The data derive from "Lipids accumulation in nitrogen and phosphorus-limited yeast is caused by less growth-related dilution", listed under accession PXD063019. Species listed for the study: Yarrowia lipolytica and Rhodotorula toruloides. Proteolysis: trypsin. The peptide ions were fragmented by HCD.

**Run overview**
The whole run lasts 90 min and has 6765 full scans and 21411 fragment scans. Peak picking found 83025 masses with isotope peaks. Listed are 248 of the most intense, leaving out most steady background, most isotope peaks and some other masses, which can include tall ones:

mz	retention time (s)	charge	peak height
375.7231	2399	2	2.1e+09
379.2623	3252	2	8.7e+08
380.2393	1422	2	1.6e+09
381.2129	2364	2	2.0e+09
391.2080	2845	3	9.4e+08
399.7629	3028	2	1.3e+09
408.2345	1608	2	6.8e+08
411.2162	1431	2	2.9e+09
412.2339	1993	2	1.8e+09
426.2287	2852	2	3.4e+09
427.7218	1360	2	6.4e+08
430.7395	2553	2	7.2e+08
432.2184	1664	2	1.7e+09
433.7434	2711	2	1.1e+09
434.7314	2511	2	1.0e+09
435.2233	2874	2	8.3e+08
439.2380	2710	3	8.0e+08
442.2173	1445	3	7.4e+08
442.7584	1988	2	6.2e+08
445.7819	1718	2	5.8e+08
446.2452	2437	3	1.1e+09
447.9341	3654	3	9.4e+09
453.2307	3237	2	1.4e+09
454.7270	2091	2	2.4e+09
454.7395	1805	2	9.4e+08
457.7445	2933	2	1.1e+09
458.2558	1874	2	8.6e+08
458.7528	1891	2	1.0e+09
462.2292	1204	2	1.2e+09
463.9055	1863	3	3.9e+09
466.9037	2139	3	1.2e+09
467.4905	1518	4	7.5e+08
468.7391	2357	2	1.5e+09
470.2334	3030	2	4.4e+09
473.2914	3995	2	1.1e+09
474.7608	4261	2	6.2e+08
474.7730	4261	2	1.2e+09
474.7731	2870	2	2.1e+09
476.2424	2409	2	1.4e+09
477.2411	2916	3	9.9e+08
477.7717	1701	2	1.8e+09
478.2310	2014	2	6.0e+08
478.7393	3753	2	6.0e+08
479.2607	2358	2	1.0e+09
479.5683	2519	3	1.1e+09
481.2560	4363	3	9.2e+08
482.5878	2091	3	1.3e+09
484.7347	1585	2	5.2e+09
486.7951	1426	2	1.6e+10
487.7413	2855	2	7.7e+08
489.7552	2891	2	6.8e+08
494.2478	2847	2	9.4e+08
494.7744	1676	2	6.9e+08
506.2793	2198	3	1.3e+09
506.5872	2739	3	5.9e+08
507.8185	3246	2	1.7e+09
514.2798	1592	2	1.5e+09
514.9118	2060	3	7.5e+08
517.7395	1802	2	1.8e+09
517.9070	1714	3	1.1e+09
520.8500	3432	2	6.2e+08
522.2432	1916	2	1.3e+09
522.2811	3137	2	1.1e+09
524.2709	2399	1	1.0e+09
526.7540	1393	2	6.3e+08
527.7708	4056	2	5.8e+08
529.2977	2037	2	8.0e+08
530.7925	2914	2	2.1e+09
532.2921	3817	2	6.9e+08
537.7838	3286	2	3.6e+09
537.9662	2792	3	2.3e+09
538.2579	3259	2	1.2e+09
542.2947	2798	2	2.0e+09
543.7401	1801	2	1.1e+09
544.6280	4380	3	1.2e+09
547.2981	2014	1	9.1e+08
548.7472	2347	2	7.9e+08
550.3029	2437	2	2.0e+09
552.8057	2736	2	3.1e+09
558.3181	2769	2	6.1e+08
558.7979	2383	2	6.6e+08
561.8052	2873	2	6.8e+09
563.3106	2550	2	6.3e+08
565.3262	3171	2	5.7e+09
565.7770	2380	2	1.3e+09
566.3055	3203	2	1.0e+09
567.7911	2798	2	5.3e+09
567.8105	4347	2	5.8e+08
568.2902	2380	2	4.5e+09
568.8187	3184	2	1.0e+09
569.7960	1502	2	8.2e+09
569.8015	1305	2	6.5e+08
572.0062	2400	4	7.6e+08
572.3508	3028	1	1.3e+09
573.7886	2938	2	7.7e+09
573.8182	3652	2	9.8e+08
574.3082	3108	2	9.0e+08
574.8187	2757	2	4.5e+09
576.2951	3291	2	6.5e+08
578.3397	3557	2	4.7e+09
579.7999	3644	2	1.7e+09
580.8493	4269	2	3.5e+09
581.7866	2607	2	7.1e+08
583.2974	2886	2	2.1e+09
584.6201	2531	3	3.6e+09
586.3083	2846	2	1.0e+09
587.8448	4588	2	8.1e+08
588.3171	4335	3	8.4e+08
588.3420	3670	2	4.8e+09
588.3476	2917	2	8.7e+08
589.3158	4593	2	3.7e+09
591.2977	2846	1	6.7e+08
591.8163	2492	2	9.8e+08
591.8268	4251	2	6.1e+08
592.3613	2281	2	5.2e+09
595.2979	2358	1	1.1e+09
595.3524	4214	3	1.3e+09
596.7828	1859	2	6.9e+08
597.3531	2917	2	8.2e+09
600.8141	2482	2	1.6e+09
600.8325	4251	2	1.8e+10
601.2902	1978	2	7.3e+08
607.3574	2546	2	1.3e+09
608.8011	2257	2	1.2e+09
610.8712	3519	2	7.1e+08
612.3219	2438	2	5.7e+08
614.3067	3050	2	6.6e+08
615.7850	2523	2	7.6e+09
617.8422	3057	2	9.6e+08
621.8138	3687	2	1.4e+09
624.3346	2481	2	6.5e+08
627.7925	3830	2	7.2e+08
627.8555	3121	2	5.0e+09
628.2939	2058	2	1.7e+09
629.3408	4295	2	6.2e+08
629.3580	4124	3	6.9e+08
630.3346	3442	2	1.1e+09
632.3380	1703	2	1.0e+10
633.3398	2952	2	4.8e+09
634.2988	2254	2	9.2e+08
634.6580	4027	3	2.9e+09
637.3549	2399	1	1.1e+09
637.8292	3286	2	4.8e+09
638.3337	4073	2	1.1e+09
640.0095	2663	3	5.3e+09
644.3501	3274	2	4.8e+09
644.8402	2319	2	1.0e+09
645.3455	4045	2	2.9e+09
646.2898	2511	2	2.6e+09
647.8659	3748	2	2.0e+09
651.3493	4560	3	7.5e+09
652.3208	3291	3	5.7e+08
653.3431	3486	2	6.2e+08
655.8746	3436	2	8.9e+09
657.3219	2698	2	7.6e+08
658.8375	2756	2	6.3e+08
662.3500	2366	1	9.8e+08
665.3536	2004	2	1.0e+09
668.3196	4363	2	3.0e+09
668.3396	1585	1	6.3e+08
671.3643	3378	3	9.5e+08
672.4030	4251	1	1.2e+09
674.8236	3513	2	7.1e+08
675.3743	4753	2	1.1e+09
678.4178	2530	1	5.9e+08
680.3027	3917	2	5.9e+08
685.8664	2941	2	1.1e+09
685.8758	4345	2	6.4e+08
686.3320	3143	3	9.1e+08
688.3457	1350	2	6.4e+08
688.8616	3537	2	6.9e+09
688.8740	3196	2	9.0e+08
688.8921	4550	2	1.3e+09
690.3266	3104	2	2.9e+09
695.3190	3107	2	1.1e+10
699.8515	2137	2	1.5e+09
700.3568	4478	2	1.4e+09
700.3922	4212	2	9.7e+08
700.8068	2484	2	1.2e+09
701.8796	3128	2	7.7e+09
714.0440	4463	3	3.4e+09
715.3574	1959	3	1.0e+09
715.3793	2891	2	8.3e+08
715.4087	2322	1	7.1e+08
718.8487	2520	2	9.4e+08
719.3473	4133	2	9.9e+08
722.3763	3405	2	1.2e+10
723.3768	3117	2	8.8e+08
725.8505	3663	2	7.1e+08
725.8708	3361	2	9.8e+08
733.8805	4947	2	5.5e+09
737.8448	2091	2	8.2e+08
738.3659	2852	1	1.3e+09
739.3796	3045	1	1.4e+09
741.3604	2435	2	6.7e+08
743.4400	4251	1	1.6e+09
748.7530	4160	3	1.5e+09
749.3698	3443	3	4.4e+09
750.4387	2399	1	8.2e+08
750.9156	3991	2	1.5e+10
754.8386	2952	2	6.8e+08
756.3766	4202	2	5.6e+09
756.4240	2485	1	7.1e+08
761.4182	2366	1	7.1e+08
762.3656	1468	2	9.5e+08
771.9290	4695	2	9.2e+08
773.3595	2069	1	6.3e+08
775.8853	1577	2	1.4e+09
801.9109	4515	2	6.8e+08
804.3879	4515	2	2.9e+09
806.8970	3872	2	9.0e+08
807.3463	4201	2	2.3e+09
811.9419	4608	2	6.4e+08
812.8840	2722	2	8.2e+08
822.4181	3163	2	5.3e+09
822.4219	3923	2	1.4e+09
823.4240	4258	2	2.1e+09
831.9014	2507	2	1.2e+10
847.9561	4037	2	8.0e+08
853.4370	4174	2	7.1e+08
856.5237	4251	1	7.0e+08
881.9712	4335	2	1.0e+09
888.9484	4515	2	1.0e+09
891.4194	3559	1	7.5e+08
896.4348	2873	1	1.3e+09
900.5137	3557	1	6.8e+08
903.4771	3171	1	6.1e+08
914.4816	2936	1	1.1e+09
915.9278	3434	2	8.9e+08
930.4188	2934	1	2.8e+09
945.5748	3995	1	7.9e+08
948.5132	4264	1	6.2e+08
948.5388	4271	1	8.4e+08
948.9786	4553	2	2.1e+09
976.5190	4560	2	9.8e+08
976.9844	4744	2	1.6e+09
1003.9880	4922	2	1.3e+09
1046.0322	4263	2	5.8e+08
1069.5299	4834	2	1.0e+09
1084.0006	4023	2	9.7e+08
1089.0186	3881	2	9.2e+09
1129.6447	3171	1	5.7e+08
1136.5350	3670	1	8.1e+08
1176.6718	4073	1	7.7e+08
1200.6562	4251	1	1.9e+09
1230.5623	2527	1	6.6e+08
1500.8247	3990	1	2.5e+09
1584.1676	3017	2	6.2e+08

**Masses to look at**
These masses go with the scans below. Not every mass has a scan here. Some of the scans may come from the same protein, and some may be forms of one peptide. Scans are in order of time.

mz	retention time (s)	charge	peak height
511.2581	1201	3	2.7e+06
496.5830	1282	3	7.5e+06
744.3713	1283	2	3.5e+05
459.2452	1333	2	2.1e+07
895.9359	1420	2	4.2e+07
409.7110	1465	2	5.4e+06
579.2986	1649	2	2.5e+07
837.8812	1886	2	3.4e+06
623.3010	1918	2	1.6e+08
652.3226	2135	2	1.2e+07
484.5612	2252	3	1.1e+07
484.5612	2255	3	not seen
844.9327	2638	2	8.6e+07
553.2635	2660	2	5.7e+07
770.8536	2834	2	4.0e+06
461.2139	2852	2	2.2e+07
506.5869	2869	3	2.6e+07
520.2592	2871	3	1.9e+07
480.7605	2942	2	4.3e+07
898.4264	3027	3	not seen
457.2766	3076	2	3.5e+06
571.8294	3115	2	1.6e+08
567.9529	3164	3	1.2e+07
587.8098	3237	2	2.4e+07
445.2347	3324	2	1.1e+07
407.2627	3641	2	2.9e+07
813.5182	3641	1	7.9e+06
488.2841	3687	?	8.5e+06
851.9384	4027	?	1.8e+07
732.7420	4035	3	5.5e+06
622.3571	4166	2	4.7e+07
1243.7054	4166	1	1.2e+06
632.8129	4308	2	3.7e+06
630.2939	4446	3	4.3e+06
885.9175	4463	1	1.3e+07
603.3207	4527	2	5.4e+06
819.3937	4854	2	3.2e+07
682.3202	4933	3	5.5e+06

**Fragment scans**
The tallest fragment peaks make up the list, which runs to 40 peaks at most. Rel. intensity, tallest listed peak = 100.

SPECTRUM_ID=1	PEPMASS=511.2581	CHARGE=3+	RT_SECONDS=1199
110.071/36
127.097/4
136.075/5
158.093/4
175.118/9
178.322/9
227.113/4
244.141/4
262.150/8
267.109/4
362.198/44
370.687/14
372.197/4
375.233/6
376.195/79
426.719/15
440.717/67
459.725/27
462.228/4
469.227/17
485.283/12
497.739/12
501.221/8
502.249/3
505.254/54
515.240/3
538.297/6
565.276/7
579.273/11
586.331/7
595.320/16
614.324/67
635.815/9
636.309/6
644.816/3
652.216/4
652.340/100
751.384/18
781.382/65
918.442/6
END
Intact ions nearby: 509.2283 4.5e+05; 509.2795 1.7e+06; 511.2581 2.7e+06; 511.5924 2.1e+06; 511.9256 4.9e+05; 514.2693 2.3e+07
Top candidate: SRQLEHEGGYISR, almost certain, 99%
From: Uncharacterized protein (FGENESH: predicted gene_6.373, A0A0K3CGD8)
Matched peaks: imm. H 110.071 | imm. Y 136.075 | y1-NH3 158.093 | y1 175.118 | b2-NH3 227.113 | b2 244.141 | y2 262.150 | internal-EH 267.109 | b3 372.197 | y3 375.233 | b6²⁺ 376.195 | b7²⁺ 440.717 | y8²⁺ 459.725 | b8²⁺ 469.227 | b4 485.283 | b9²⁺ 497.739 | parent-H2O³⁺ 505.254 | y9-H2O²⁺ 515.240 | y4 538.297 | b10²⁺ 579.273 | a5 586.331 | y5 595.320 | b5 614.324 | b11²⁺ 635.815 | y11-NH3²⁺ 636.309 | y11²⁺ 644.816 | y6 652.340 | b6 751.384 | y7 781.382 | y8 918.442

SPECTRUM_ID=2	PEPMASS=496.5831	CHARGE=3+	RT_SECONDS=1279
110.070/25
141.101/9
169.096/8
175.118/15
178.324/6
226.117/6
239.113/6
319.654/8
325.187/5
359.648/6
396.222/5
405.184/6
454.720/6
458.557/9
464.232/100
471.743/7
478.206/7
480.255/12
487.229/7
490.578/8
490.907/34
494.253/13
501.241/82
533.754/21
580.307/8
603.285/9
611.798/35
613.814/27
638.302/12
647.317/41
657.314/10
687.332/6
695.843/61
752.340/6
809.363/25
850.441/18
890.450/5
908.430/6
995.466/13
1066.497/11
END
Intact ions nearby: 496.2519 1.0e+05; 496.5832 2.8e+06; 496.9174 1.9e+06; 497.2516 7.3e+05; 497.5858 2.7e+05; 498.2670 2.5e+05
Top candidate: PPAGVASVGNHPNDR, almost certain, 99%
From: BY PROTMAP: gi|472582581|gb|EMS20259.1| pentatricopeptide repeat protein [Rhodosporidium toruloides NP11] (FGENESH: predicted gene_5.372, A0A0K3CIC4)
Matched peaks: imm. H 110.070 | internal-PA-CO 141.101 | internal-PA 169.096 | y1 175.118 | internal-PAG 226.117 | y5²⁺ 319.654 | internal-PAGV 325.187 | internal-PAGVA 396.222 | y7²⁺ 405.184 | y8²⁺ 454.720 | y14³⁺ 464.232 | parent-H2O³⁺ 490.578 | parent-NH3³⁺ 490.907 | b11²⁺ 494.253 | y4 501.241 | y10²⁺ 533.754 | b7 580.307 | y12-NH3²⁺ 603.285 | y12²⁺ 611.798 | y5 638.302 | y13²⁺ 647.317 | b14²⁺ 657.314 | y14-NH3²⁺ 687.332 | y14²⁺ 695.843 | y6 752.340 | y7 809.363 | b10 850.441 | y8 908.430 | y9 995.466 | y10 1066.497

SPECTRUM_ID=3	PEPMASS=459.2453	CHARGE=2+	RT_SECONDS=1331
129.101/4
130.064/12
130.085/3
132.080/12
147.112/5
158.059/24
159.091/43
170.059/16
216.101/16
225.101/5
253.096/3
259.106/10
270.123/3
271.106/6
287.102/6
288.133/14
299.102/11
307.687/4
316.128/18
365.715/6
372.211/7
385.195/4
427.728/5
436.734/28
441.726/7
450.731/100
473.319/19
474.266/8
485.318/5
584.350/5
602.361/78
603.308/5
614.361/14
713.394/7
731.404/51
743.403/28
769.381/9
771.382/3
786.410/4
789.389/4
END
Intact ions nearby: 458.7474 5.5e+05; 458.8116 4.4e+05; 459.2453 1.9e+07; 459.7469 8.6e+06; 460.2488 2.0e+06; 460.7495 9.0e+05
Top candidate: WEEGLRK, more likely than not, 75%
From: tRNA (guanine(26)-N(2))-dimethyltransferase (FGENESH: predicted gene_15.164, A0A0K3CQN6), if the peptide is right
Matched peaks: y1-H2O 129.101 | y1-NH3 130.085 | y1 147.112 | imm. W 159.091 | a2 288.133 | b2 316.128 | parent-NH3²⁺ 450.731 | y4 473.319 | y5-H2O 584.350 | y5 602.361 | y6-H2O 713.394 | y6 731.404 | b6 771.382

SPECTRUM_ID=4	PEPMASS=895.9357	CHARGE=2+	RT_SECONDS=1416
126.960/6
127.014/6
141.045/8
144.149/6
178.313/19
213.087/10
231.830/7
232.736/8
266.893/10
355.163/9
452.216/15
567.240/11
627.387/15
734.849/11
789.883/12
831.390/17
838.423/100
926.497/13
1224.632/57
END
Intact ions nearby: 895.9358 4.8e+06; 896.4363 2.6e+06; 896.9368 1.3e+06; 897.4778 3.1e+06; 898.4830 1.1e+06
Top candidate: DPPAADPSNPSDQPVRK, highly likely, 90%
From: BY PROTMAP: gi|472581643|gb|EMS19371.1| zinc finger, PHD-type protein [Rhodosporidium toruloides NP11] (FGENESH: predicted gene_9.509, A0A0K3CKU7)
Matched peaks: b2 213.087 | internal-PAAD 355.163 | b5 452.216 | b6 567.240 | y5 627.387 | y15²⁺ 789.883 | y16²⁺ 838.423 | y8 926.497 | y11 1224.632

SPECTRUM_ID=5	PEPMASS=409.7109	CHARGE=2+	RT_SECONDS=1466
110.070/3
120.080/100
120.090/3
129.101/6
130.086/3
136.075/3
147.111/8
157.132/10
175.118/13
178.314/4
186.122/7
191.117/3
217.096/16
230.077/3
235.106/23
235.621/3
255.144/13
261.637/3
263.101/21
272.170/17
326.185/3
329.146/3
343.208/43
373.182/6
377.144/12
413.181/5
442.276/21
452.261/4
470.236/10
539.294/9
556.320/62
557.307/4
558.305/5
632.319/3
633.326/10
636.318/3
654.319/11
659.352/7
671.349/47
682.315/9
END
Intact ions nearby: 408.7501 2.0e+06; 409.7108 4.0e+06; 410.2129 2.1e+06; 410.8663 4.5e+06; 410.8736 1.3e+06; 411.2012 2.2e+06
Top candidate: FDNVAPR, almost certain, 99%
From: Uncharacterized protein (FGENESH: predicted gene_13.181, A0A0K3CPV6)
Matched peaks: imm. F 120.080 | y1 175.118 | internal-DN 230.077 | a2 235.106 | y2-NH3 255.144 | b2 263.101 | y2 272.170 | y3-NH3 326.185 | internal-DNV 329.146 | y3 343.208 | b3 377.144 | y4 442.276 | y5-NH3 539.294 | y5 556.320 | y6-NH3 654.319 | y6 671.349

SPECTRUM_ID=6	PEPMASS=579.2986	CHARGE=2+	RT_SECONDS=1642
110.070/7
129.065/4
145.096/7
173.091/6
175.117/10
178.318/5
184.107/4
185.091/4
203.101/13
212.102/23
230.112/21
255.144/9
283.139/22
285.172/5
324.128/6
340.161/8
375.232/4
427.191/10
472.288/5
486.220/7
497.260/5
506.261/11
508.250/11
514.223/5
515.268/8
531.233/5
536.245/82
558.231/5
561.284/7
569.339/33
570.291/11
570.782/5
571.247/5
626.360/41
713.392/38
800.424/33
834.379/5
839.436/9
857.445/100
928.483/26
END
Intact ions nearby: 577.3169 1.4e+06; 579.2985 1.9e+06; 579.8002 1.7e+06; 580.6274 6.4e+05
Top candidate: GATAGSSGPPSLR, almost certain, 99%
From: BY PROTMAP: gi|472585839|gb|EMS23381.1| R3H domain containing protein [Rhodosporidium toruloides NP11] gi|647395767|emb|CDR37452.1| RHTO0S02e15038g1_1 [Rhodosporidium toruloides] (FGENESH: predicted gene_5.44, A0A0K3CCJ3)
Matched peaks: b2 129.065 | internal-AT-CO 145.096 | internal-AT 173.091 | y1 175.117 | internal-PS 185.091 | b3-H2O 212.102 | b3 230.112 | b4-H2O 283.139 | b5-H2O 340.161 | y3 375.232 | b6-H2O 427.191 | y4 472.288 | y11-H2O²⁺ 506.261 | b7-H2O 514.223 | y11²⁺ 515.268 | y5 569.339 | parent-H2O²⁺ 570.291 | parent-NH3²⁺ 570.782 | b8-H2O 571.247 | y6 626.360 | y7 713.392 | y8 800.424 | y9-H2O 839.436 | y9 857.445 | y10 928.483

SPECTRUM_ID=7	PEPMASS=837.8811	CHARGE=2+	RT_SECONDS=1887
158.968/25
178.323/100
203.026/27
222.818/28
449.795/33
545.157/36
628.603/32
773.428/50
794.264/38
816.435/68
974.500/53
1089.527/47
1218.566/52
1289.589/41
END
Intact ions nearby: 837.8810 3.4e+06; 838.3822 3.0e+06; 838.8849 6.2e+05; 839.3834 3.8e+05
Top candidate: SPSNAEDASPETSLGGR, highly likely, 90%
From: BY PROTMAP: gi|472585839|gb|EMS23381.1| R3H domain containing protein [Rhodosporidium toruloides NP11] gi|647395767|emb|CDR37452.1| RHTO0S02e15038g1_1 [Rhodosporidium toruloides] (FGENESH: predicted gene_5.44, A0A0K3CCJ3)
Matched peaks: y8 816.435 | y10 974.500 | y11 1089.527 | y12 1218.566 | y13 1289.589

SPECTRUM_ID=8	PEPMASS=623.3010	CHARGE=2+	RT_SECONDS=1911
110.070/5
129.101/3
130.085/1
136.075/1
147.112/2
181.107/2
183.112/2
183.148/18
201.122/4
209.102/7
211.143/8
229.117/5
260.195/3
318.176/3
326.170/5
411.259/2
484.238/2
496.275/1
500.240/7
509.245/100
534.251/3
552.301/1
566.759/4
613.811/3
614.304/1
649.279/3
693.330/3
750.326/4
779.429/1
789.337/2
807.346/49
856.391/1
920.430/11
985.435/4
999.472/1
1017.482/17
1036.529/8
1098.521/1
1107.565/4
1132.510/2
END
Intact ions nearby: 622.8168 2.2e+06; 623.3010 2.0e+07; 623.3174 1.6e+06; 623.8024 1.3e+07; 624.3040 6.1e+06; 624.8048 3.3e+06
Top candidate: LDPIGTDSEGNK, almost certain, 99%
From: BY PROTMAP: gi|472581643|gb|EMS19371.1| zinc finger, PHD-type protein [Rhodosporidium toruloides NP11] (FGENESH: predicted gene_9.509, A0A0K3CKU7)
Matched peaks: y1-H2O 129.101 | y1-NH3 130.085 | y1 147.112 | internal-PI-CO 183.148 | a2 201.122 | internal-PI 211.143 | b2 229.117 | y3 318.176 | b3 326.170 | internal-PIGTD 484.238 | b5 496.275 | y10-H2O²⁺ 500.240 | y10²⁺ 509.245 | y5 534.251 | y11²⁺ 566.759 | y6 649.279 | y7 750.326 | y8-H2O 789.337 | y8 807.346 | y9 920.430 | y10-H2O 999.472 | y10 1017.482 | y11 1132.510

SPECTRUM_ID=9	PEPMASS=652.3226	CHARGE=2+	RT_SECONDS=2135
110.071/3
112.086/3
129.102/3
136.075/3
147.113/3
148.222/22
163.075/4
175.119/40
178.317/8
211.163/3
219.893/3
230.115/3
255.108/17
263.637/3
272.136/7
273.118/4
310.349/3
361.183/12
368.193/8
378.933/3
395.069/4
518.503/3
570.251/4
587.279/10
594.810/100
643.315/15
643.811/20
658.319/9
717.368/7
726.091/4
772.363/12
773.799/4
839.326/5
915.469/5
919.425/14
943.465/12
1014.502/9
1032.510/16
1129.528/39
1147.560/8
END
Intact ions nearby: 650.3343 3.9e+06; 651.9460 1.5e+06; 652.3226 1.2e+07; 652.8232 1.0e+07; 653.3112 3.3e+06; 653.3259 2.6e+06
Top candidate: DRIFNAPEADR, almost certain, 99%
From: BY PROTMAP: gi|472585839|gb|EMS23381.1| R3H domain containing protein [Rhodosporidium toruloides NP11] gi|647395767|emb|CDR37452.1| RHTO0S02e15038g1_1 [Rhodosporidium toruloides] (FGENESH: predicted gene_5.44, A0A0K3CCJ3)
Matched peaks: imm. R-NH3 112.086 | y1 175.119 | b2-NH3 255.108 | b2 272.136 | y2-NH3 273.118 | y3 361.183 | b3-NH3 368.193 | y5-NH3 570.251 | y5 587.279 | y10²⁺ 594.810 | parent-H2O²⁺ 643.315 | parent-NH3²⁺ 643.811 | y6 658.319 | b6 717.368 | y7 772.363 | a8 915.469 | y8 919.425 | b8 943.465 | b9 1014.502 | y9 1032.510 | b10 1129.528

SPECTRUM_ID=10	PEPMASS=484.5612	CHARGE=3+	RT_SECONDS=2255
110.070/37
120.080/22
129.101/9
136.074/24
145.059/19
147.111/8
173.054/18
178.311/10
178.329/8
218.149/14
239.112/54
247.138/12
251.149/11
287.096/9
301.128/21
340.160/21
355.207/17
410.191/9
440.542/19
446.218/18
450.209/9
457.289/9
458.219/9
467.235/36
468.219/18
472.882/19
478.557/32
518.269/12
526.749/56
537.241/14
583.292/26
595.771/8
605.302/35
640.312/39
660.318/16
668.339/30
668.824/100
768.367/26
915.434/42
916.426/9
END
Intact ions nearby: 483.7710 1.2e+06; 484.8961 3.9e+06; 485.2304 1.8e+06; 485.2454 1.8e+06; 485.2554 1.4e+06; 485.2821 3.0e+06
Top candidate: N[Deamidated]GNLHFYSYHAK, almost certain, 99%
From: BY PROTMAP: gi|647397629|emb|CDR40821.1| RHTO0S05e07624g1_1 [Rhodosporidium toruloides] (FGENESH: predicted gene_12.174, A0A0K3CMF0)
Matched peaks: imm. H 110.070 | imm. F 120.080 | y1-H2O 129.101 | imm. Y 136.074 | a2 145.059 | y1 147.111 | b2 173.054 | y2 218.149 | internal-LH 251.149 | b3 287.096 | internal-YH 301.128 | y3 355.207 | y11³⁺ 446.218 | y7²⁺ 458.219 | parent-H2O³⁺ 478.557 | y4 518.269 | y8²⁺ 526.749 | b5 537.241 | y9²⁺ 583.292 | y5 605.302 | y10²⁺ 640.312 | y11²⁺ 668.824 | y6 768.367 | y7 915.434

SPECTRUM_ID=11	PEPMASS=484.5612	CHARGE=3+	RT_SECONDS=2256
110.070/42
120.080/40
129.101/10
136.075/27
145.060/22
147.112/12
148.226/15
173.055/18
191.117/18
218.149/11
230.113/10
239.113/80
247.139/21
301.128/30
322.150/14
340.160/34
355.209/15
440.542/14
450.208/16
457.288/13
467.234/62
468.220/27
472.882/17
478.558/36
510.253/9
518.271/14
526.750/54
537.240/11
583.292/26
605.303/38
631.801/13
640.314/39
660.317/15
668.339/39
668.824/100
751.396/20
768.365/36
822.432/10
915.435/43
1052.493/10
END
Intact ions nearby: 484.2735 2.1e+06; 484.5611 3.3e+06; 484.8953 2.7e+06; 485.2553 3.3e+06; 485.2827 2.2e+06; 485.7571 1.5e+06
Same precursor as scan 10 and at about the same time. Shared peaks include scan 10's y4, y5, y6, y7, y8²⁺, y9²⁺, y10²⁺ and y11²⁺.
Top candidate: N[Deamidated]GNLHFYSYHAK, almost certain, 99%
From: BY PROTMAP: gi|647397629|emb|CDR40821.1| RHTO0S05e07624g1_1 [Rhodosporidium toruloides] (FGENESH: predicted gene_12.174, A0A0K3CMF0)
Matched peaks: imm. H 110.070 | imm. F 120.080 | y1-H2O 129.101 | imm. Y 136.075 | a2 145.060 | y1 147.112 | b2 173.055 | y2 218.149 | internal-YH 301.128 | y3 355.209 | parent-H2O³⁺ 478.558 | y4 518.271 | y8²⁺ 526.750 | b5 537.240 | y9²⁺ 583.292 | y5 605.303 | y10-NH3²⁺ 631.801 | y10²⁺ 640.314 | y11-NH3²⁺ 660.317 | y11²⁺ 668.824 | y6 768.365 | y7 915.435 | y8 1052.493

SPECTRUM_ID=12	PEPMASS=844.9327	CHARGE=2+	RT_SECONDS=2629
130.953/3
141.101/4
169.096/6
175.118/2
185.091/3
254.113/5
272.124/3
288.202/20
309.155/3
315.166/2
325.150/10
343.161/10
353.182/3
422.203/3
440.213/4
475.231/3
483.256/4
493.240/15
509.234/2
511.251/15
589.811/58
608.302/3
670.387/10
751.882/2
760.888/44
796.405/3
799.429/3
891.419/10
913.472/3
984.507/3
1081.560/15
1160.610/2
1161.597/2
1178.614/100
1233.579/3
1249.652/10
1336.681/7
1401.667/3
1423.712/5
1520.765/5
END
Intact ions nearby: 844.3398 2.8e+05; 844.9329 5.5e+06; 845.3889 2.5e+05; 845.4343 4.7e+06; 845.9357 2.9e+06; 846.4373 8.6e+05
Top candidate: PAPSSAPPANEPAVDLR, almost certain, 99%
From: BY PROTMAP: gi|472582581|gb|EMS20259.1| pentatricopeptide repeat protein [Rhodosporidium toruloides NP11] (FGENESH: predicted gene_5.372, A0A0K3CIC4)
Matched peaks: a2 141.101 | b2 169.096 | y1 175.118 | internal-PS 185.091 | internal-PSS-H2O 254.113 | internal-PSS 272.124 | y2 288.202 | internal-APSS 343.161 | b4 353.182 | b5-H2O 422.203 | b5 440.213 | a6 483.256 | b6-H2O 493.240 | internal-PPANE 509.234 | b6 511.251 | y11²⁺ 589.811 | b7 608.302 | y6 670.387 | y15-H2O²⁺ 751.882 | y15²⁺ 760.888 | y16²⁺ 796.405 | y7 799.429 | y8 913.472 | y9 984.507 | y10 1081.560 | y11-H2O 1160.610 | y11-NH3 1161.597 | y11 1178.614 | y12 1249.652 | y13 1336.681 | b15 1401.667 | y14 1423.712 | y15 1520.765

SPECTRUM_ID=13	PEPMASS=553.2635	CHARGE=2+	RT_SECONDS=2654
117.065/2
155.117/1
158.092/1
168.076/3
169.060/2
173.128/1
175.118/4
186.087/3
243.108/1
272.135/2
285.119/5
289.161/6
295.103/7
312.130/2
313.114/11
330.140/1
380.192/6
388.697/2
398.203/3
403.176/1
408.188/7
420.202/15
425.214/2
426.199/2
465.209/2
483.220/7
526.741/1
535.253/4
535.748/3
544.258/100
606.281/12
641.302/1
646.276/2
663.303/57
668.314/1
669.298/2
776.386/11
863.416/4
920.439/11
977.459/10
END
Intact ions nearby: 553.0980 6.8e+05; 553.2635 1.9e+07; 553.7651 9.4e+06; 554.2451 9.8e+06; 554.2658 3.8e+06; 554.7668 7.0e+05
Top candidate: QGGSLGWMNR, almost certain, 99%
From: Peptidyl-prolyl cis-trans isomerase (RHTO0S_02e14532g, A0A061AJU6)
Matched peaks: a2 158.092 | b2-H2O 168.076 | b2-NH3 169.060 | y1 175.118 | b2 186.087 | b3 243.108 | y2-NH3 272.135 | y2 289.161 | b4-H2O 312.130 | b4-NH3 313.114 | b4 330.140 | y6²⁺ 388.697 | y3-NH3 403.176 | y3 420.202 | b5-H2O 425.214 | b5-NH3 426.199 | b6-NH3 483.220 | parent-H2O²⁺ 544.258 | y4 606.281 | y5-NH3 646.276 | y5 663.303 | b7-H2O 668.314 | b7-NH3 669.298 | y6 776.386 | y7 863.416 | y8 920.439 | y9 977.459

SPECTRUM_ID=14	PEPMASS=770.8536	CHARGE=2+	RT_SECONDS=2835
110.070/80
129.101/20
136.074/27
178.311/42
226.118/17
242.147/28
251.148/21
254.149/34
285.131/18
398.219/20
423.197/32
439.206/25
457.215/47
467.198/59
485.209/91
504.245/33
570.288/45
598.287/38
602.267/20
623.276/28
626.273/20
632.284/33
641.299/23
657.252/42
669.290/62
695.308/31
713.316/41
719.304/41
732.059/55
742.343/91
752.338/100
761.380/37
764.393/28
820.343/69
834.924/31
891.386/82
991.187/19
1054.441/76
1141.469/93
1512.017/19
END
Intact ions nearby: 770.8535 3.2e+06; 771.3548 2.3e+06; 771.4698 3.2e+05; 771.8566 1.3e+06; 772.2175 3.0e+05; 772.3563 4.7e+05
Top candidate: GTLQSYATSSFQNH, almost certain, 98%
From: BY PROTMAP: gi|472584498|gb|EMS22092.1| MFS transporter, siderophore-iron:H+ symporter [Rhodosporidium toruloides NP11] gi|647395161|emb|CDR36381.1| RHTO0S02e01376g1_1 [Rhodosporidium toruloides] (FGENESH: predicted gene_17.118, A0A0K3CP58)
Matched peaks: imm. H 110.070 | imm. Y 136.074 | b3-H2O 254.149 | y11-H2O²⁺ 626.273 | y5 632.284 | y6 719.304 | y13²⁺ 742.343 | y7 820.343 | y8 891.386 | y9 1054.441 | y10 1141.469

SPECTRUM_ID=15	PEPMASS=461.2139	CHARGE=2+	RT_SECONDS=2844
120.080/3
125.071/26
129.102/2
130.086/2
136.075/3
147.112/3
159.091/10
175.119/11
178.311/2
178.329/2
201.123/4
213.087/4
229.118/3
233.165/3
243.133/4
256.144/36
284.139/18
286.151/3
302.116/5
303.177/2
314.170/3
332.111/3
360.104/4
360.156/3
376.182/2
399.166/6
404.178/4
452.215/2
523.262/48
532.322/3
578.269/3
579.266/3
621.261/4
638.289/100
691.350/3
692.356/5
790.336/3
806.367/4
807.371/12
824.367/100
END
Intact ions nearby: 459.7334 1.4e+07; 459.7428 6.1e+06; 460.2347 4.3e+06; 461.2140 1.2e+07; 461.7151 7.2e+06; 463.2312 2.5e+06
Top candidate: PWDGYQR, almost certain, 98%
From: Uncharacterized protein (FGENESH: predicted gene_14.268, A0A0K3CQ95)
Matched peaks: imm. Y 136.075 | imm. W 159.091 | y1 175.119 | a2 256.144 | b2 284.139 | y2-NH3 286.151 | y2 303.177 | b3 399.166 | y6-NH3²⁺ 404.178 | y4 523.262 | y5-NH3 621.261 | y5 638.289 | y6 824.367

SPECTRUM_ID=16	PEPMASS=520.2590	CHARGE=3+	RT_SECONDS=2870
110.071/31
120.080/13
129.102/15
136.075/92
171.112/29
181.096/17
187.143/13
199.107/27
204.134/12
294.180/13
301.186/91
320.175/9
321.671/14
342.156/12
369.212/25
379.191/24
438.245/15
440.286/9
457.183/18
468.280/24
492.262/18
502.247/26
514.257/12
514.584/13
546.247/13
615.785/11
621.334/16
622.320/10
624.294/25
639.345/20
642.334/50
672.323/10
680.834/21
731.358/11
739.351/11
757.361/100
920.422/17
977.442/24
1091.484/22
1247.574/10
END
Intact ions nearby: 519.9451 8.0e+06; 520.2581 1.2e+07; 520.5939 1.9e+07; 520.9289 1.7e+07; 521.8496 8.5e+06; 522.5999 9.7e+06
Top candidate: PTIGVNGYDGFHPGK, almost certain, 99%
From: Alpha/Beta hydrolase fold (FGENESH: predicted gene_2.50, A0A0K3C948)
Matched peaks: imm. H 110.071 | imm. F 120.080 | y1-H2O 129.102 | imm. Y 136.075 | a2 171.112 | b2-H2O 181.096 | b2 199.107 | y2 204.134 | b3-H2O 294.180 | y3 301.186 | y6²⁺ 321.671 | internal-GFH 342.156 | b4 369.212 | y4 438.245 | a5 440.286 | internal-DGFH 457.183 | b5 468.280 | parent-H2O³⁺ 514.257 | parent-NH3³⁺ 514.584 | y10²⁺ 546.247 | y12-NH3²⁺ 615.785 | b7-H2O 621.334 | b7-NH3 622.320 | y12²⁺ 624.294 | b7 639.345 | y6 642.334 | y13-NH3²⁺ 672.323 | y13²⁺ 680.834 | y14²⁺ 731.358 | y7-H2O 739.351 | y7 757.361 | y8 920.422 | y9 977.442 | y10 1091.484 | y12 1247.574

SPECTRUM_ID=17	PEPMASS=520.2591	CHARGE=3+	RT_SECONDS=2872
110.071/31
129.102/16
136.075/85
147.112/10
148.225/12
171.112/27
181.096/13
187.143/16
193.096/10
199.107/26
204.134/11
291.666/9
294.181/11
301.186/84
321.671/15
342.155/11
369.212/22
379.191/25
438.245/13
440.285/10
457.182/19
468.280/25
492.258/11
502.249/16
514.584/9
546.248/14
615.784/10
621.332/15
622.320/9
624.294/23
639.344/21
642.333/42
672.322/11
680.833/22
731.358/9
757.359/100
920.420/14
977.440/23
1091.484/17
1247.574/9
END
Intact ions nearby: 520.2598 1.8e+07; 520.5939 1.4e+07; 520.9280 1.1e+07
The same precursor as scan 16 and at about the same time. The peaks in common include scan 16's y8, y9, y10, y10²⁺, y12, y12²⁺, y13²⁺ and y14²⁺.
Top candidate: PTIGVNGYDGFHPGK, almost certain, 99%
From: Alpha/Beta hydrolase fold (FGENESH: predicted gene_2.50, A0A0K3C948)
Matched peaks: imm. H 110.071 | y1-H2O 129.102 | imm. Y 136.075 | y1 147.112 | a2 171.112 | b2-H2O 181.096 | b2 199.107 | y2 204.134 | b3-H2O 294.181 | y3 301.186 | y6²⁺ 321.671 | internal-GFH 342.155 | b4 369.212 | y4 438.245 | a5 440.285 | internal-DGFH 457.182 | b5 468.280 | parent-NH3³⁺ 514.584 | y10²⁺ 546.248 | y12-NH3²⁺ 615.784 | b7-H2O 621.332 | b7-NH3 622.320 | y12²⁺ 624.294 | b7 639.344 | y6 642.333 | y13-NH3²⁺ 672.322 | y13²⁺ 680.833 | y14²⁺ 731.358 | y7 757.359 | y8 920.420 | y9 977.440 | y10 1091.484 | y12 1247.574

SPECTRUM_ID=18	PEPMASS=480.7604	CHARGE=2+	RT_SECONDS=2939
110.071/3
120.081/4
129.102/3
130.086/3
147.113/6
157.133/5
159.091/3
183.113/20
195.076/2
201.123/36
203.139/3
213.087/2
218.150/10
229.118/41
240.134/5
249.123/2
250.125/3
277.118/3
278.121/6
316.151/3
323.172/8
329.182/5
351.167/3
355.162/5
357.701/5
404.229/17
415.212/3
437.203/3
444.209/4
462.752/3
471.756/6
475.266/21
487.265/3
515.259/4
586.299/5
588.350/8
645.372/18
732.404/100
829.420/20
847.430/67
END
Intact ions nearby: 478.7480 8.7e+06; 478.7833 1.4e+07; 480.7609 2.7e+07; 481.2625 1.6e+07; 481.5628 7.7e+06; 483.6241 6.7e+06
Top candidate: LDSGLAWAK, almost certain, 99%
From: Glutamate--tRNA ligase, mitochondrial (FGENESH: predicted gene_6.78, A0A0K3CFM2)
Matched peaks: y1-H2O 129.102 | y1-NH3 130.086 | y1 147.113 | imm. W 159.091 | a2 201.123 | y2 218.150 | b2 229.118 | b3 316.151 | internal-SGLA 329.182 | b4-H2O 355.162 | y7-H2O²⁺ 357.701 | y3 404.229 | y8-H2O²⁺ 415.212 | parent-H2O²⁺ 471.756 | y4 475.266 | y5 588.350 | y6 645.372 | y7 732.404 | y8-H2O 829.420 | y8 847.430

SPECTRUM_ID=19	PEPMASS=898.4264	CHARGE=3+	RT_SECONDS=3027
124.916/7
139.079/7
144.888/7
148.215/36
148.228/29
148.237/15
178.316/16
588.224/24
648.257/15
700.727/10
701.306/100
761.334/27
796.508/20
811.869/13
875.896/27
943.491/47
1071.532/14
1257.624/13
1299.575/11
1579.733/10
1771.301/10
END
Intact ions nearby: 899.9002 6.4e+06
Top candidate: TLSPDRAPSDGDSHWQPTFAPASPR, about even, 60%
From: BY PROTMAP: gi|472582581|gb|EMS20259.1| pentatricopeptide repeat protein [Rhodosporidium toruloides NP11] (FGENESH: predicted gene_5.372, A0A0K3CIC4), if the peptide is right
Matched peaks: b15²⁺ 811.869 | b16²⁺ 875.896 | y9 943.491 | y11 1257.624 | b13 1299.575 | y14-NH3 1579.733

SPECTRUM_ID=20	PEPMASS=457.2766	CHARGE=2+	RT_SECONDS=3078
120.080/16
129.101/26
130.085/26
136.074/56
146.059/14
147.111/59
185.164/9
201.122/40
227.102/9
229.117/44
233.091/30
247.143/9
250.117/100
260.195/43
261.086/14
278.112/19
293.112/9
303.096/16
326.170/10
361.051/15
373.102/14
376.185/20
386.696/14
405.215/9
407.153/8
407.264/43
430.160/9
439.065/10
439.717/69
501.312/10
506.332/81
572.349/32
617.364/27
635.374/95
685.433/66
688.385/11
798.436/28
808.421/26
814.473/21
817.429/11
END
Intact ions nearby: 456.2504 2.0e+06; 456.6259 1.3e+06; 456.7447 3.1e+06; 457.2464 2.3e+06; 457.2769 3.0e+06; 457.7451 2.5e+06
Top candidate: VELANIVR, almost certain, 99%
From: BY PROTMAP: gi|472582581|gb|EMS20259.1| pentatricopeptide repeat protein [Rhodosporidium toruloides NP11] (FGENESH: predicted gene_5.372, A0A0K3CIC4)
Matched peaks: a2 201.122 | b2 229.117 | y4 501.312 | y5 572.349 | y6 685.433 | y7 814.473

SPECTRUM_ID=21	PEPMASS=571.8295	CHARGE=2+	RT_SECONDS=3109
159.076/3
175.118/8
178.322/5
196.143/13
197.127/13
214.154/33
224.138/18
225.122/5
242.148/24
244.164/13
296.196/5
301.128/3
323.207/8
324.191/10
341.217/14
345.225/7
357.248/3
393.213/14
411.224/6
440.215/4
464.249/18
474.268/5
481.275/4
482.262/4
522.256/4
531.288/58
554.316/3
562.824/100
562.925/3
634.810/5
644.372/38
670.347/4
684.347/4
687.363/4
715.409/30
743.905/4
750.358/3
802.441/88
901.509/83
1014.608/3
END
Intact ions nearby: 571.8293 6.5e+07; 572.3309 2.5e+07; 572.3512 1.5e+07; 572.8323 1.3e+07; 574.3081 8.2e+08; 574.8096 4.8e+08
Top candidate: QLVSAIGEAVR, almost certain, 99%
From: Proteophosphoglycan ppg4 (FGENESH: predicted gene_6.49, A0A0K3CJA1)
Matched peaks: internal-SA 159.076 | y1 175.118 | a2 214.154 | b2-H2O 224.138 | b2-NH3 225.122 | b2 242.148 | b3-H2O 323.207 | b3-NH3 324.191 | b3 341.217 | y3 345.225 | y8-NH3²⁺ 393.213 | b4-NH3 411.224 | y4 474.268 | b5-H2O 481.275 | b5-NH3 482.262 | y5 531.288 | parent-H2O²⁺ 562.824 | y6 644.372 | y7 715.409 | y8 802.441 | y9 901.509

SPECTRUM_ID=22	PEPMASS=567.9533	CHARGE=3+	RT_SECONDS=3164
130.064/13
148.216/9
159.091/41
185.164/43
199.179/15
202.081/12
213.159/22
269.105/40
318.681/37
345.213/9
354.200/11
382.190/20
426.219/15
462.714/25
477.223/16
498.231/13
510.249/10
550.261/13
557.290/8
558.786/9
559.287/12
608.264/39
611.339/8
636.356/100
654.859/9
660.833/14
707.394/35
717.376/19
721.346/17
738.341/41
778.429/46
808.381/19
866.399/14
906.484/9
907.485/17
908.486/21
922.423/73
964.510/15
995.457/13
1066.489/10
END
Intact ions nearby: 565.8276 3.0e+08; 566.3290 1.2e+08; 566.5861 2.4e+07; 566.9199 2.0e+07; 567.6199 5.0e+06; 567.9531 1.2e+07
Top candidate: MHIAGPMWAAPIHNR, almost certain, 99%
From: tRNA (guanine(26)-N(2))-dimethyltransferase (FGENESH: predicted gene_15.164, A0A0K3CQN6)
Matched peaks: imm. W 159.091 | b2 269.105 | y5²⁺ 318.681 | y6²⁺ 354.200 | b3 382.190 | y3 426.219 | b8²⁺ 462.714 | b9²⁺ 498.231 | b5 510.249 | y5 636.356 | y12²⁺ 660.833 | y6 707.394 | y13²⁺ 717.376 | b7 738.341 | y7 778.429 | y8 964.510 | b9 995.457 | b10 1066.489
Likely co-fragmented peptide: LVNSLMMNGR, 2+, precursor 567.79. Ions: b2 213.159 | y4 477.223 | y5 608.264 | y6 721.346 | y7 808.381 | y8 922.423

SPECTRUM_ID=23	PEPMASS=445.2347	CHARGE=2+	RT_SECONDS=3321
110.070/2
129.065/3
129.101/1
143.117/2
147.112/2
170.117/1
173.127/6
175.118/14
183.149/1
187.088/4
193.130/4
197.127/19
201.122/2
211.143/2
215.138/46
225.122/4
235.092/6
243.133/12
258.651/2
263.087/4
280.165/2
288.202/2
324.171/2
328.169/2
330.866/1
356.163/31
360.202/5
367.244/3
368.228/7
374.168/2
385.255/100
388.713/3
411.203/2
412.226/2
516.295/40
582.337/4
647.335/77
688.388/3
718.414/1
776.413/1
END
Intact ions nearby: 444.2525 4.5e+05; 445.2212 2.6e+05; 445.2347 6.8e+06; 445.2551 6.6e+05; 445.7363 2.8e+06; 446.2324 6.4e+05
Top candidate: EIMMPLR, almost certain, 99%
From: Glutamate--tRNA ligase, mitochondrial (FGENESH: predicted gene_6.78, A0A0K3CFM2)
Matched peaks: y1 175.118 | internal-PL-CO 183.149 | internal-PL 211.143 | a2 215.138 | b2-H2O 225.122 | internal-MM-CO 235.092 | b2 243.133 | y4²⁺ 258.651 | internal-MM 263.087 | y2 288.202 | y5²⁺ 324.171 | b3-H2O 356.163 | y3-H2O 367.244 | y3-NH3 368.228 | y3 385.255 | y4 516.295 | y5 647.335

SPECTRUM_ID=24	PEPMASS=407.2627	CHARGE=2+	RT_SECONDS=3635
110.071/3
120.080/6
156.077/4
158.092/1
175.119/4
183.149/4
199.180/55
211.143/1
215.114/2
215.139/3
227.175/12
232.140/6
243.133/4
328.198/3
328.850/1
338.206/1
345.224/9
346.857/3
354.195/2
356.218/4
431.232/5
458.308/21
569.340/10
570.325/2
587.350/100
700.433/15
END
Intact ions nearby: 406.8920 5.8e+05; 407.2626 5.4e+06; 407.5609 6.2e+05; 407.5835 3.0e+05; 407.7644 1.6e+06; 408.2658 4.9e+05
Top candidate: LIELLGR, almost certain, 98%
From: BY PROTMAP: gi|472582581|gb|EMS20259.1| pentatricopeptide repeat protein [Rhodosporidium toruloides NP11] (FGENESH: predicted gene_5.372, A0A0K3CIC4)
Matched peaks: y1-NH3 158.092 | y1 175.119 | a2 199.180 | y2-NH3 215.114 | internal-IE-CO 215.139 | b2 227.175 | y2 232.140 | internal-IE 243.133 | y3-NH3 328.198 | b3-H2O 338.206 | y3 345.224 | b3 356.218 | y4 458.308 | y5-H2O 569.340 | y5-NH3 570.325 | y5 587.350 | y6 700.433

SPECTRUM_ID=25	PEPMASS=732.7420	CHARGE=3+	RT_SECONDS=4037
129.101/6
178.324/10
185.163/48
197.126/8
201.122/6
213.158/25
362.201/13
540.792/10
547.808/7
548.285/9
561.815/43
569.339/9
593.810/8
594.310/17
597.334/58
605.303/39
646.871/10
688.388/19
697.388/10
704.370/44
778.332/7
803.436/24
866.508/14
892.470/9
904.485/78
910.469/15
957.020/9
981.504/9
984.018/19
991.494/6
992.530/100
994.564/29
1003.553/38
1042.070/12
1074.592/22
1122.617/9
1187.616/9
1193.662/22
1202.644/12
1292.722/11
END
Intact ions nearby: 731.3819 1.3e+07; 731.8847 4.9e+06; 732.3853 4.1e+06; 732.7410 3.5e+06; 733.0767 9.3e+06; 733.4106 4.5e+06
Top candidate: LVAERPSLQQAVTVVGWTNK, almost certain, 99%
From: BY PROTMAP: gi|472582581|gb|EMS20259.1| pentatricopeptide repeat protein [Rhodosporidium toruloides NP11] (FGENESH: predicted gene_5.372, A0A0K3CIC4)
Matched peaks: y1-H2O 129.101 | a2 185.163 | internal-SL 201.122 | b2 213.158 | y3 362.201 | y4 548.285 | b10²⁺ 561.815 | b5 569.339 | b11²⁺ 597.334 | y5 605.303 | b12²⁺ 646.871 | b13-H2O²⁺ 688.388 | b13²⁺ 697.388 | y6 704.370 | y7 803.436 | b8 866.508 | y8 904.485 | y17²⁺ 957.020 | y18-NH3²⁺ 984.018 | y18²⁺ 992.530 | b9 994.564 | y9 1003.553 | y19²⁺ 1042.070 | y10 1074.592 | b10 1122.617 | b11 1193.662 | y11 1202.644 | b12 1292.722

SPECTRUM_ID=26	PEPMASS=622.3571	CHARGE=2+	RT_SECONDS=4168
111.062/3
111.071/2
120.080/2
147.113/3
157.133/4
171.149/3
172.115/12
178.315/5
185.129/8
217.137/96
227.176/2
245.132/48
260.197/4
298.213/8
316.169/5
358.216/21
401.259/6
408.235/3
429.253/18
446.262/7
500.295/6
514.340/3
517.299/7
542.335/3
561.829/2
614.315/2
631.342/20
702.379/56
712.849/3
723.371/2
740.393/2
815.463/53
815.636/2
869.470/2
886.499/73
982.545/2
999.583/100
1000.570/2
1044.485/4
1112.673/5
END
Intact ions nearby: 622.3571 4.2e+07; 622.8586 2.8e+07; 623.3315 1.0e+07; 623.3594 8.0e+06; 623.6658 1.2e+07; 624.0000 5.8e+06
Top candidate: MILALANAGELK, almost certain, 99%
From: BY PROTMAP: gi|472582581|gb|EMS20259.1| pentatricopeptide repeat protein [Rhodosporidium toruloides NP11] (FGENESH: predicted gene_5.372, A0A0K3CIC4)
Matched peaks: y1 147.113 | internal-LA-CO 157.133 | internal-LA 185.129 | a2 217.137 | internal-IL 227.176 | b2 245.132 | y2 260.197 | internal-ILA 298.213 | b3 358.216 | a4 401.259 | y8²⁺ 408.235 | b4 429.253 | y4 446.262 | y10²⁺ 500.295 | a5 514.340 | y5 517.299 | b5 542.335 | y6-NH3 614.315 | y6 631.342 | y7 702.379 | y8 815.463 | y9-NH3 869.470 | y9 886.499 | y10 999.583 | y11 1112.673

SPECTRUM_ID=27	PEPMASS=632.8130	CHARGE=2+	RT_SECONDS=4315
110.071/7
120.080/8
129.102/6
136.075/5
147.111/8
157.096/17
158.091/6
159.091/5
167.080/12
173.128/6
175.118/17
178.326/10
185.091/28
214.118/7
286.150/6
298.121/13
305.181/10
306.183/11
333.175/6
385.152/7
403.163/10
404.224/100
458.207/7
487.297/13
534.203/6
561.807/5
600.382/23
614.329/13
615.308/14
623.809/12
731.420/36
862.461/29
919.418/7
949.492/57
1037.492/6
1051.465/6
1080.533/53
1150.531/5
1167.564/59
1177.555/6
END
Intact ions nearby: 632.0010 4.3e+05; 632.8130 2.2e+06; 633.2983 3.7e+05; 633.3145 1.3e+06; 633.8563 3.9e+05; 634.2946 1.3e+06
Top candidate: PSMSMMLQLAR, almost certain, 99%
From: Uncharacterized protein (FGENESH: predicted gene_12.288, A0A0K3CNK1)
Matched peaks: a2 157.096 | y1-NH3 158.091 | b2-H2O 167.080 | y1 175.118 | b2 185.091 | b3-H2O 298.121 | b4-H2O 385.152 | b4 403.163 | y4 487.297 | b5 534.203 | y5 600.382 | parent-H2O²⁺ 623.809 | y6 731.420 | y7 862.461 | y8 949.492 | y9 1080.533 | y10-NH3 1150.531 | y10 1167.564

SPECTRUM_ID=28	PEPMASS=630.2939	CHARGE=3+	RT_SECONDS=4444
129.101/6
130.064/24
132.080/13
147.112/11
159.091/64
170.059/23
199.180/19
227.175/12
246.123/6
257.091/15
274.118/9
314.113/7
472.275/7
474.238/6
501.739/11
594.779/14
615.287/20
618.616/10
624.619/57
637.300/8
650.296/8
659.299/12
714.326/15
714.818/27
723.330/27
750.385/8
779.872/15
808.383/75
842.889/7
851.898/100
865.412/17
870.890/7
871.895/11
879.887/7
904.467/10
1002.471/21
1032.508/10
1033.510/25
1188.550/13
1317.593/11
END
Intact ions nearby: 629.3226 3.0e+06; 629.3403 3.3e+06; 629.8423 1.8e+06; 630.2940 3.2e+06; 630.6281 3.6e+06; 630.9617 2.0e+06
Top candidate: WSGIQEWHDLYC[Nethylmaleimide]VK, almost certain, 99%
From: Alpha/Beta hydrolase fold (FGENESH: predicted gene_2.50, A0A0K3C948)
Matched peaks: y1-H2O 129.101 | y1 147.112 | imm. W 159.091 | a2 246.123 | b2 274.118 | y3 474.238 | y7²⁺ 501.739 | y8²⁺ 594.779 | parent-NH3³⁺ 624.619 | y4 637.300 | y9-H2O²⁺ 650.296 | y9²⁺ 659.299 | y10-H2O²⁺ 714.326 | y10-NH3²⁺ 714.818 | y10²⁺ 723.330 | y5 750.385 | y11²⁺ 779.872 | y12²⁺ 808.383 | y13-H2O²⁺ 842.889 | y13²⁺ 851.898 | y6 865.412 | y7 1002.471 | y8 1188.550 | y9 1317.593

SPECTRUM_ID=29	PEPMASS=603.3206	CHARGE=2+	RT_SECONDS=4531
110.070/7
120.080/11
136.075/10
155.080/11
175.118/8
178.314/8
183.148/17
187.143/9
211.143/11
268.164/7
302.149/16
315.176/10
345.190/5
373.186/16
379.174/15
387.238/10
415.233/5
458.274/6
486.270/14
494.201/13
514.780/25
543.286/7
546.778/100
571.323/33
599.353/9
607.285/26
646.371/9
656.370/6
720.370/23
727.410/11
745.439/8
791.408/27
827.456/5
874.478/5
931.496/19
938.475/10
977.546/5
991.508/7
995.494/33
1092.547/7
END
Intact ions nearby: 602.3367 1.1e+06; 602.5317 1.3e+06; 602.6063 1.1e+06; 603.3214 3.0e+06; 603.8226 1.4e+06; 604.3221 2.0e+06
Top candidate: LPGFALLDGM[Oxidation]R, almost certain, 99%
From: BY PROTMAP: gi|472582581|gb|EMS20259.1| pentatricopeptide repeat protein [Rhodosporidium toruloides NP11] (FGENESH: predicted gene_5.372, A0A0K3CIC4)
Matched peaks: imm. F 120.080 | internal-PG 155.080 | y1 175.118 | a2 183.148 | b2 211.143 | b3 268.164 | internal-PGF 302.149 | y3-CH4SO 315.176 | internal-PGFA 373.186 | y3 379.174 | a4 387.238 | b4 415.233 | a5 458.274 | b5 486.270 | y4 494.201 | y10-CH4SO²⁺ 514.780 | y5-CH4SO 543.286 | y10²⁺ 546.778 | parent-CH4SO²⁺ 571.323 | b6 599.353 | y5 607.285 | y6-CH4SO 656.370 | y6 720.370 | y7-CH4SO 727.410 | y7 791.408 | b8 827.456 | y8-CH4SO 874.478 | y9-CH4SO 931.496 | y8 938.475 | y9 995.494 | y10 1092.547

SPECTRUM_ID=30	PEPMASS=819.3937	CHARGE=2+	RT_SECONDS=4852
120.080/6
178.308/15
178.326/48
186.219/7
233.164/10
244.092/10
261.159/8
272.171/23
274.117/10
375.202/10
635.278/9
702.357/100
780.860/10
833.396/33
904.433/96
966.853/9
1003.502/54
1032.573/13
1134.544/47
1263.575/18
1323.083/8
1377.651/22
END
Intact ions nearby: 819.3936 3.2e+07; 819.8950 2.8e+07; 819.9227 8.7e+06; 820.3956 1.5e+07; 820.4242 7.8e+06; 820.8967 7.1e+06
Top candidate: LFNEMVAMPGFEPR, almost certain, 99%
From: BY PROTMAP: gi|472582581|gb|EMS20259.1| pentatricopeptide repeat protein [Rhodosporidium toruloides NP11] (FGENESH: predicted gene_5.372, A0A0K3CIC4)
Matched peaks: imm. F 120.080 | a2 233.164 | internal-NE 244.092 | b2 261.159 | y2 272.171 | b3 375.202 | y6 702.357 | y7 833.396 | y8 904.433 | y9 1003.502 | y10 1134.544 | y11 1263.575

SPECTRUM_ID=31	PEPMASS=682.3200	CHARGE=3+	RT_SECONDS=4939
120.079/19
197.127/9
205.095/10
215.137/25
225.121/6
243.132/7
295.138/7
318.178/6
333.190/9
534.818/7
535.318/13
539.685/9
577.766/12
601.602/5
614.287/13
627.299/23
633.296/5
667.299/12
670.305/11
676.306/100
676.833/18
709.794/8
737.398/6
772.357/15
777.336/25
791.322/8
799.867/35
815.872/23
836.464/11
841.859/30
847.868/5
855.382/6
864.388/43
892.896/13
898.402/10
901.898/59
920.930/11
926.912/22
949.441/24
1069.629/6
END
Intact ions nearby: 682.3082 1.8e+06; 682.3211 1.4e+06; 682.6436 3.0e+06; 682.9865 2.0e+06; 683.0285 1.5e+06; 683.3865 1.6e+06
Top candidate: not identified

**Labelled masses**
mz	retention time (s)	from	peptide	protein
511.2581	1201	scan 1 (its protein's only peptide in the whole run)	SRQLEHEGGYISR	Uncharacterized protein (A0A0K3CGD8) (rests on one peptide)
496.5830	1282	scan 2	PPAGVASVGNHPNDR	BY PROTMAP: gi|472582581|gb|EMS20259.1| pentatricopeptide repeat protein [Rhodosporidium toruloides NP11] (A0A0K3CIC4)
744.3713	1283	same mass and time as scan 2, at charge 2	PPAGVASVGNHPNDR	BY PROTMAP: gi|472582581|gb|EMS20259.1| pentatricopeptide repeat protein [Rhodosporidium toruloides NP11] (A0A0K3CIC4)
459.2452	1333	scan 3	WEEGLRK (uncertain)	tRNA (guanine(26)-N(2))-dimethyltransferase (A0A0K3CQN6), if the peptide is right
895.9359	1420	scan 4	DPPAADPSNPSDQPVRK	BY PROTMAP: gi|472581643|gb|EMS19371.1| zinc finger, PHD-type protein [Rhodosporidium toruloides NP11] (A0A0K3CKU7)
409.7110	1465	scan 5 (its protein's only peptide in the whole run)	FDNVAPR	Uncharacterized protein (A0A0K3CPV6) (rests on one peptide)
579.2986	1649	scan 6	GATAGSSGPPSLR	BY PROTMAP: gi|472585839|gb|EMS23381.1| R3H domain containing protein [Rhodosporidium toruloides NP11] gi|647395767|emb|CDR37452.1| RHTO0S02e15038g1_1 [Rhodosporidium toruloides] (A0A0K3CCJ3)
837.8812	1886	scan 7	SPSNAEDASPETSLGGR	BY PROTMAP: gi|472585839|gb|EMS23381.1| R3H domain containing protein [Rhodosporidium toruloides NP11] gi|647395767|emb|CDR37452.1| RHTO0S02e15038g1_1 [Rhodosporidium toruloides] (A0A0K3CCJ3)
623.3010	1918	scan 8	LDPIGTDSEGNK	BY PROTMAP: gi|472581643|gb|EMS19371.1| zinc finger, PHD-type protein [Rhodosporidium toruloides NP11] (A0A0K3CKU7)
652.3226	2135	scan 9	DRIFNAPEADR	BY PROTMAP: gi|472585839|gb|EMS23381.1| R3H domain containing protein [Rhodosporidium toruloides NP11] gi|647395767|emb|CDR37452.1| RHTO0S02e15038g1_1 [Rhodosporidium toruloides] (A0A0K3CCJ3)
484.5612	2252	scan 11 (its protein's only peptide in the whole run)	N[Deamidated]GNLHFYSYHAK	BY PROTMAP: gi|647397629|emb|CDR40821.1| RHTO0S05e07624g1_1 [Rhodosporidium toruloides] (A0A0K3CMF0) (rests on one peptide)
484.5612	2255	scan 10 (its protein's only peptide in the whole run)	N[Deamidated]GNLHFYSYHAK	BY PROTMAP: gi|647397629|emb|CDR40821.1| RHTO0S05e07624g1_1 [Rhodosporidium toruloides] (A0A0K3CMF0) (rests on one peptide)
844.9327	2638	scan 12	PAPSSAPPANEPAVDLR	BY PROTMAP: gi|472582581|gb|EMS20259.1| pentatricopeptide repeat protein [Rhodosporidium toruloides NP11] (A0A0K3CIC4)
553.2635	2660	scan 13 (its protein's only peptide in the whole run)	QGGSLGWMNR	Peptidyl-prolyl cis-trans isomerase (A0A061AJU6) (rests on one peptide)
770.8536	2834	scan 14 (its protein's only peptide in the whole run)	GTLQSYATSSFQNH	BY PROTMAP: gi|472584498|gb|EMS22092.1| MFS transporter, siderophore-iron:H+ symporter [Rhodosporidium toruloides NP11] gi|647395161|emb|CDR36381.1| RHTO0S02e01376g1_1 [Rhodosporidium toruloides] (A0A0K3CP58) (rests on one peptide)
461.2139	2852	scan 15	PWDGYQR	Uncharacterized protein (A0A0K3CQ95)
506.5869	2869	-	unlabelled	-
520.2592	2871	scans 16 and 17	PTIGVNGYDGFHPGK	Alpha/Beta hydrolase fold (A0A0K3C948)
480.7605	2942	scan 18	LDSGLAWAK	Glutamate--tRNA ligase, mitochondrial (A0A0K3CFM2)
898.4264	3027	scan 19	TLSPDRAPSDGDSHWQPTFAPASPR (uncertain)	BY PROTMAP: gi|472582581|gb|EMS20259.1| pentatricopeptide repeat protein [Rhodosporidium toruloides NP11] (A0A0K3CIC4), if the peptide is right
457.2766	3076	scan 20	VELANIVR	BY PROTMAP: gi|472582581|gb|EMS20259.1| pentatricopeptide repeat protein [Rhodosporidium toruloides NP11] (A0A0K3CIC4)
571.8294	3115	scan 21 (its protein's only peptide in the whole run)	QLVSAIGEAVR	Proteophosphoglycan ppg4 (A0A0K3CJA1) (rests on one peptide)
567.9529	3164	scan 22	MHIAGPMWAAPIHNR	tRNA (guanine(26)-N(2))-dimethyltransferase (A0A0K3CQN6)
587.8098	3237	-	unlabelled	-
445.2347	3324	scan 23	EIMMPLR	Glutamate--tRNA ligase, mitochondrial (A0A0K3CFM2)
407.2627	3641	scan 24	LIELLGR	BY PROTMAP: gi|472582581|gb|EMS20259.1| pentatricopeptide repeat protein [Rhodosporidium toruloides NP11] (A0A0K3CIC4)
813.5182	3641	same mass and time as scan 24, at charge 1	LIELLGR	BY PROTMAP: gi|472582581|gb|EMS20259.1| pentatricopeptide repeat protein [Rhodosporidium toruloides NP11] (A0A0K3CIC4)
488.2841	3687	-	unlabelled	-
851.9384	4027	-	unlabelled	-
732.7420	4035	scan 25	LVAERPSLQQAVTVVGWTNK	BY PROTMAP: gi|472582581|gb|EMS20259.1| pentatricopeptide repeat protein [Rhodosporidium toruloides NP11] (A0A0K3CIC4)
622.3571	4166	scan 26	MILALANAGELK	BY PROTMAP: gi|472582581|gb|EMS20259.1| pentatricopeptide repeat protein [Rhodosporidium toruloides NP11] (A0A0K3CIC4)
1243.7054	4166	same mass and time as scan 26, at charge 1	MILALANAGELK	BY PROTMAP: gi|472582581|gb|EMS20259.1| pentatricopeptide repeat protein [Rhodosporidium toruloides NP11] (A0A0K3CIC4)
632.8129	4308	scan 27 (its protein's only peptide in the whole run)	PSMSMMLQLAR	Uncharacterized protein (A0A0K3CNK1) (rests on one peptide)
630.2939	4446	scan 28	WSGIQEWHDLYC[Nethylmaleimide]VK	Alpha/Beta hydrolase fold (A0A0K3C948)
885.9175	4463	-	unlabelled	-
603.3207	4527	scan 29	LPGFALLDGM[Oxidation]R	BY PROTMAP: gi|472582581|gb|EMS20259.1| pentatricopeptide repeat protein [Rhodosporidium toruloides NP11] (A0A0K3CIC4)
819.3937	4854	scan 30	LFNEMVAMPGFEPR	BY PROTMAP: gi|472582581|gb|EMS20259.1| pentatricopeptide repeat protein [Rhodosporidium toruloides NP11] (A0A0K3CIC4)
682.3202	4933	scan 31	unlabelled	-

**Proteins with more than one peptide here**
- Scans 2, 12, 20, 24, 25, 26, 29 and 30: 8 peptides of BY PROTMAP: gi|472582581|gb|EMS20259.1| pentatricopeptide repeat protein [Rhodosporidium toruloides NP11] (FGENESH: predicted gene_5.372, A0A0K3CIC4). These scans cover residues 756-766, 873-880, 937-956, 1146-1162, 1201-1207, 1246-1257, 1368-1381 and 1564-1578 of its 1658 residues. Scan 19 may belong here too.
- Scans 4 and 8: 2 peptides of BY PROTMAP: gi|472581643|gb|EMS19371.1| zinc finger, PHD-type protein [Rhodosporidium toruloides NP11] (FGENESH: predicted gene_9.509, A0A0K3CKU7). These scans cover residues 332-343 and 357-373 of its 971 residues.
- Scans 6, 7 and 9: 3 peptides of BY PROTMAP: gi|472585839|gb|EMS23381.1| R3H domain containing protein [Rhodosporidium toruloides NP11] gi|647395767|emb|CDR37452.1| RHTO0S02e15038g1_1 [Rhodosporidium toruloides] (FGENESH: predicted gene_5.44, A0A0K3CCJ3). These scans cover residues 394-404, 674-686 and 716-732 of its 996 residues.
- Scans 16, 17 and 28: 2 peptides of Alpha/Beta hydrolase fold (FGENESH: predicted gene_2.50, A0A0K3C948). These scans cover residues 15-29 and 307-320 of its 597 residues.
- Scans 18 and 23: 2 peptides of Glutamate--tRNA ligase, mitochondrial (FGENESH: predicted gene_6.78, A0A0K3CFM2). These scans cover residues 534-540 and 568-576 of its 581 residues.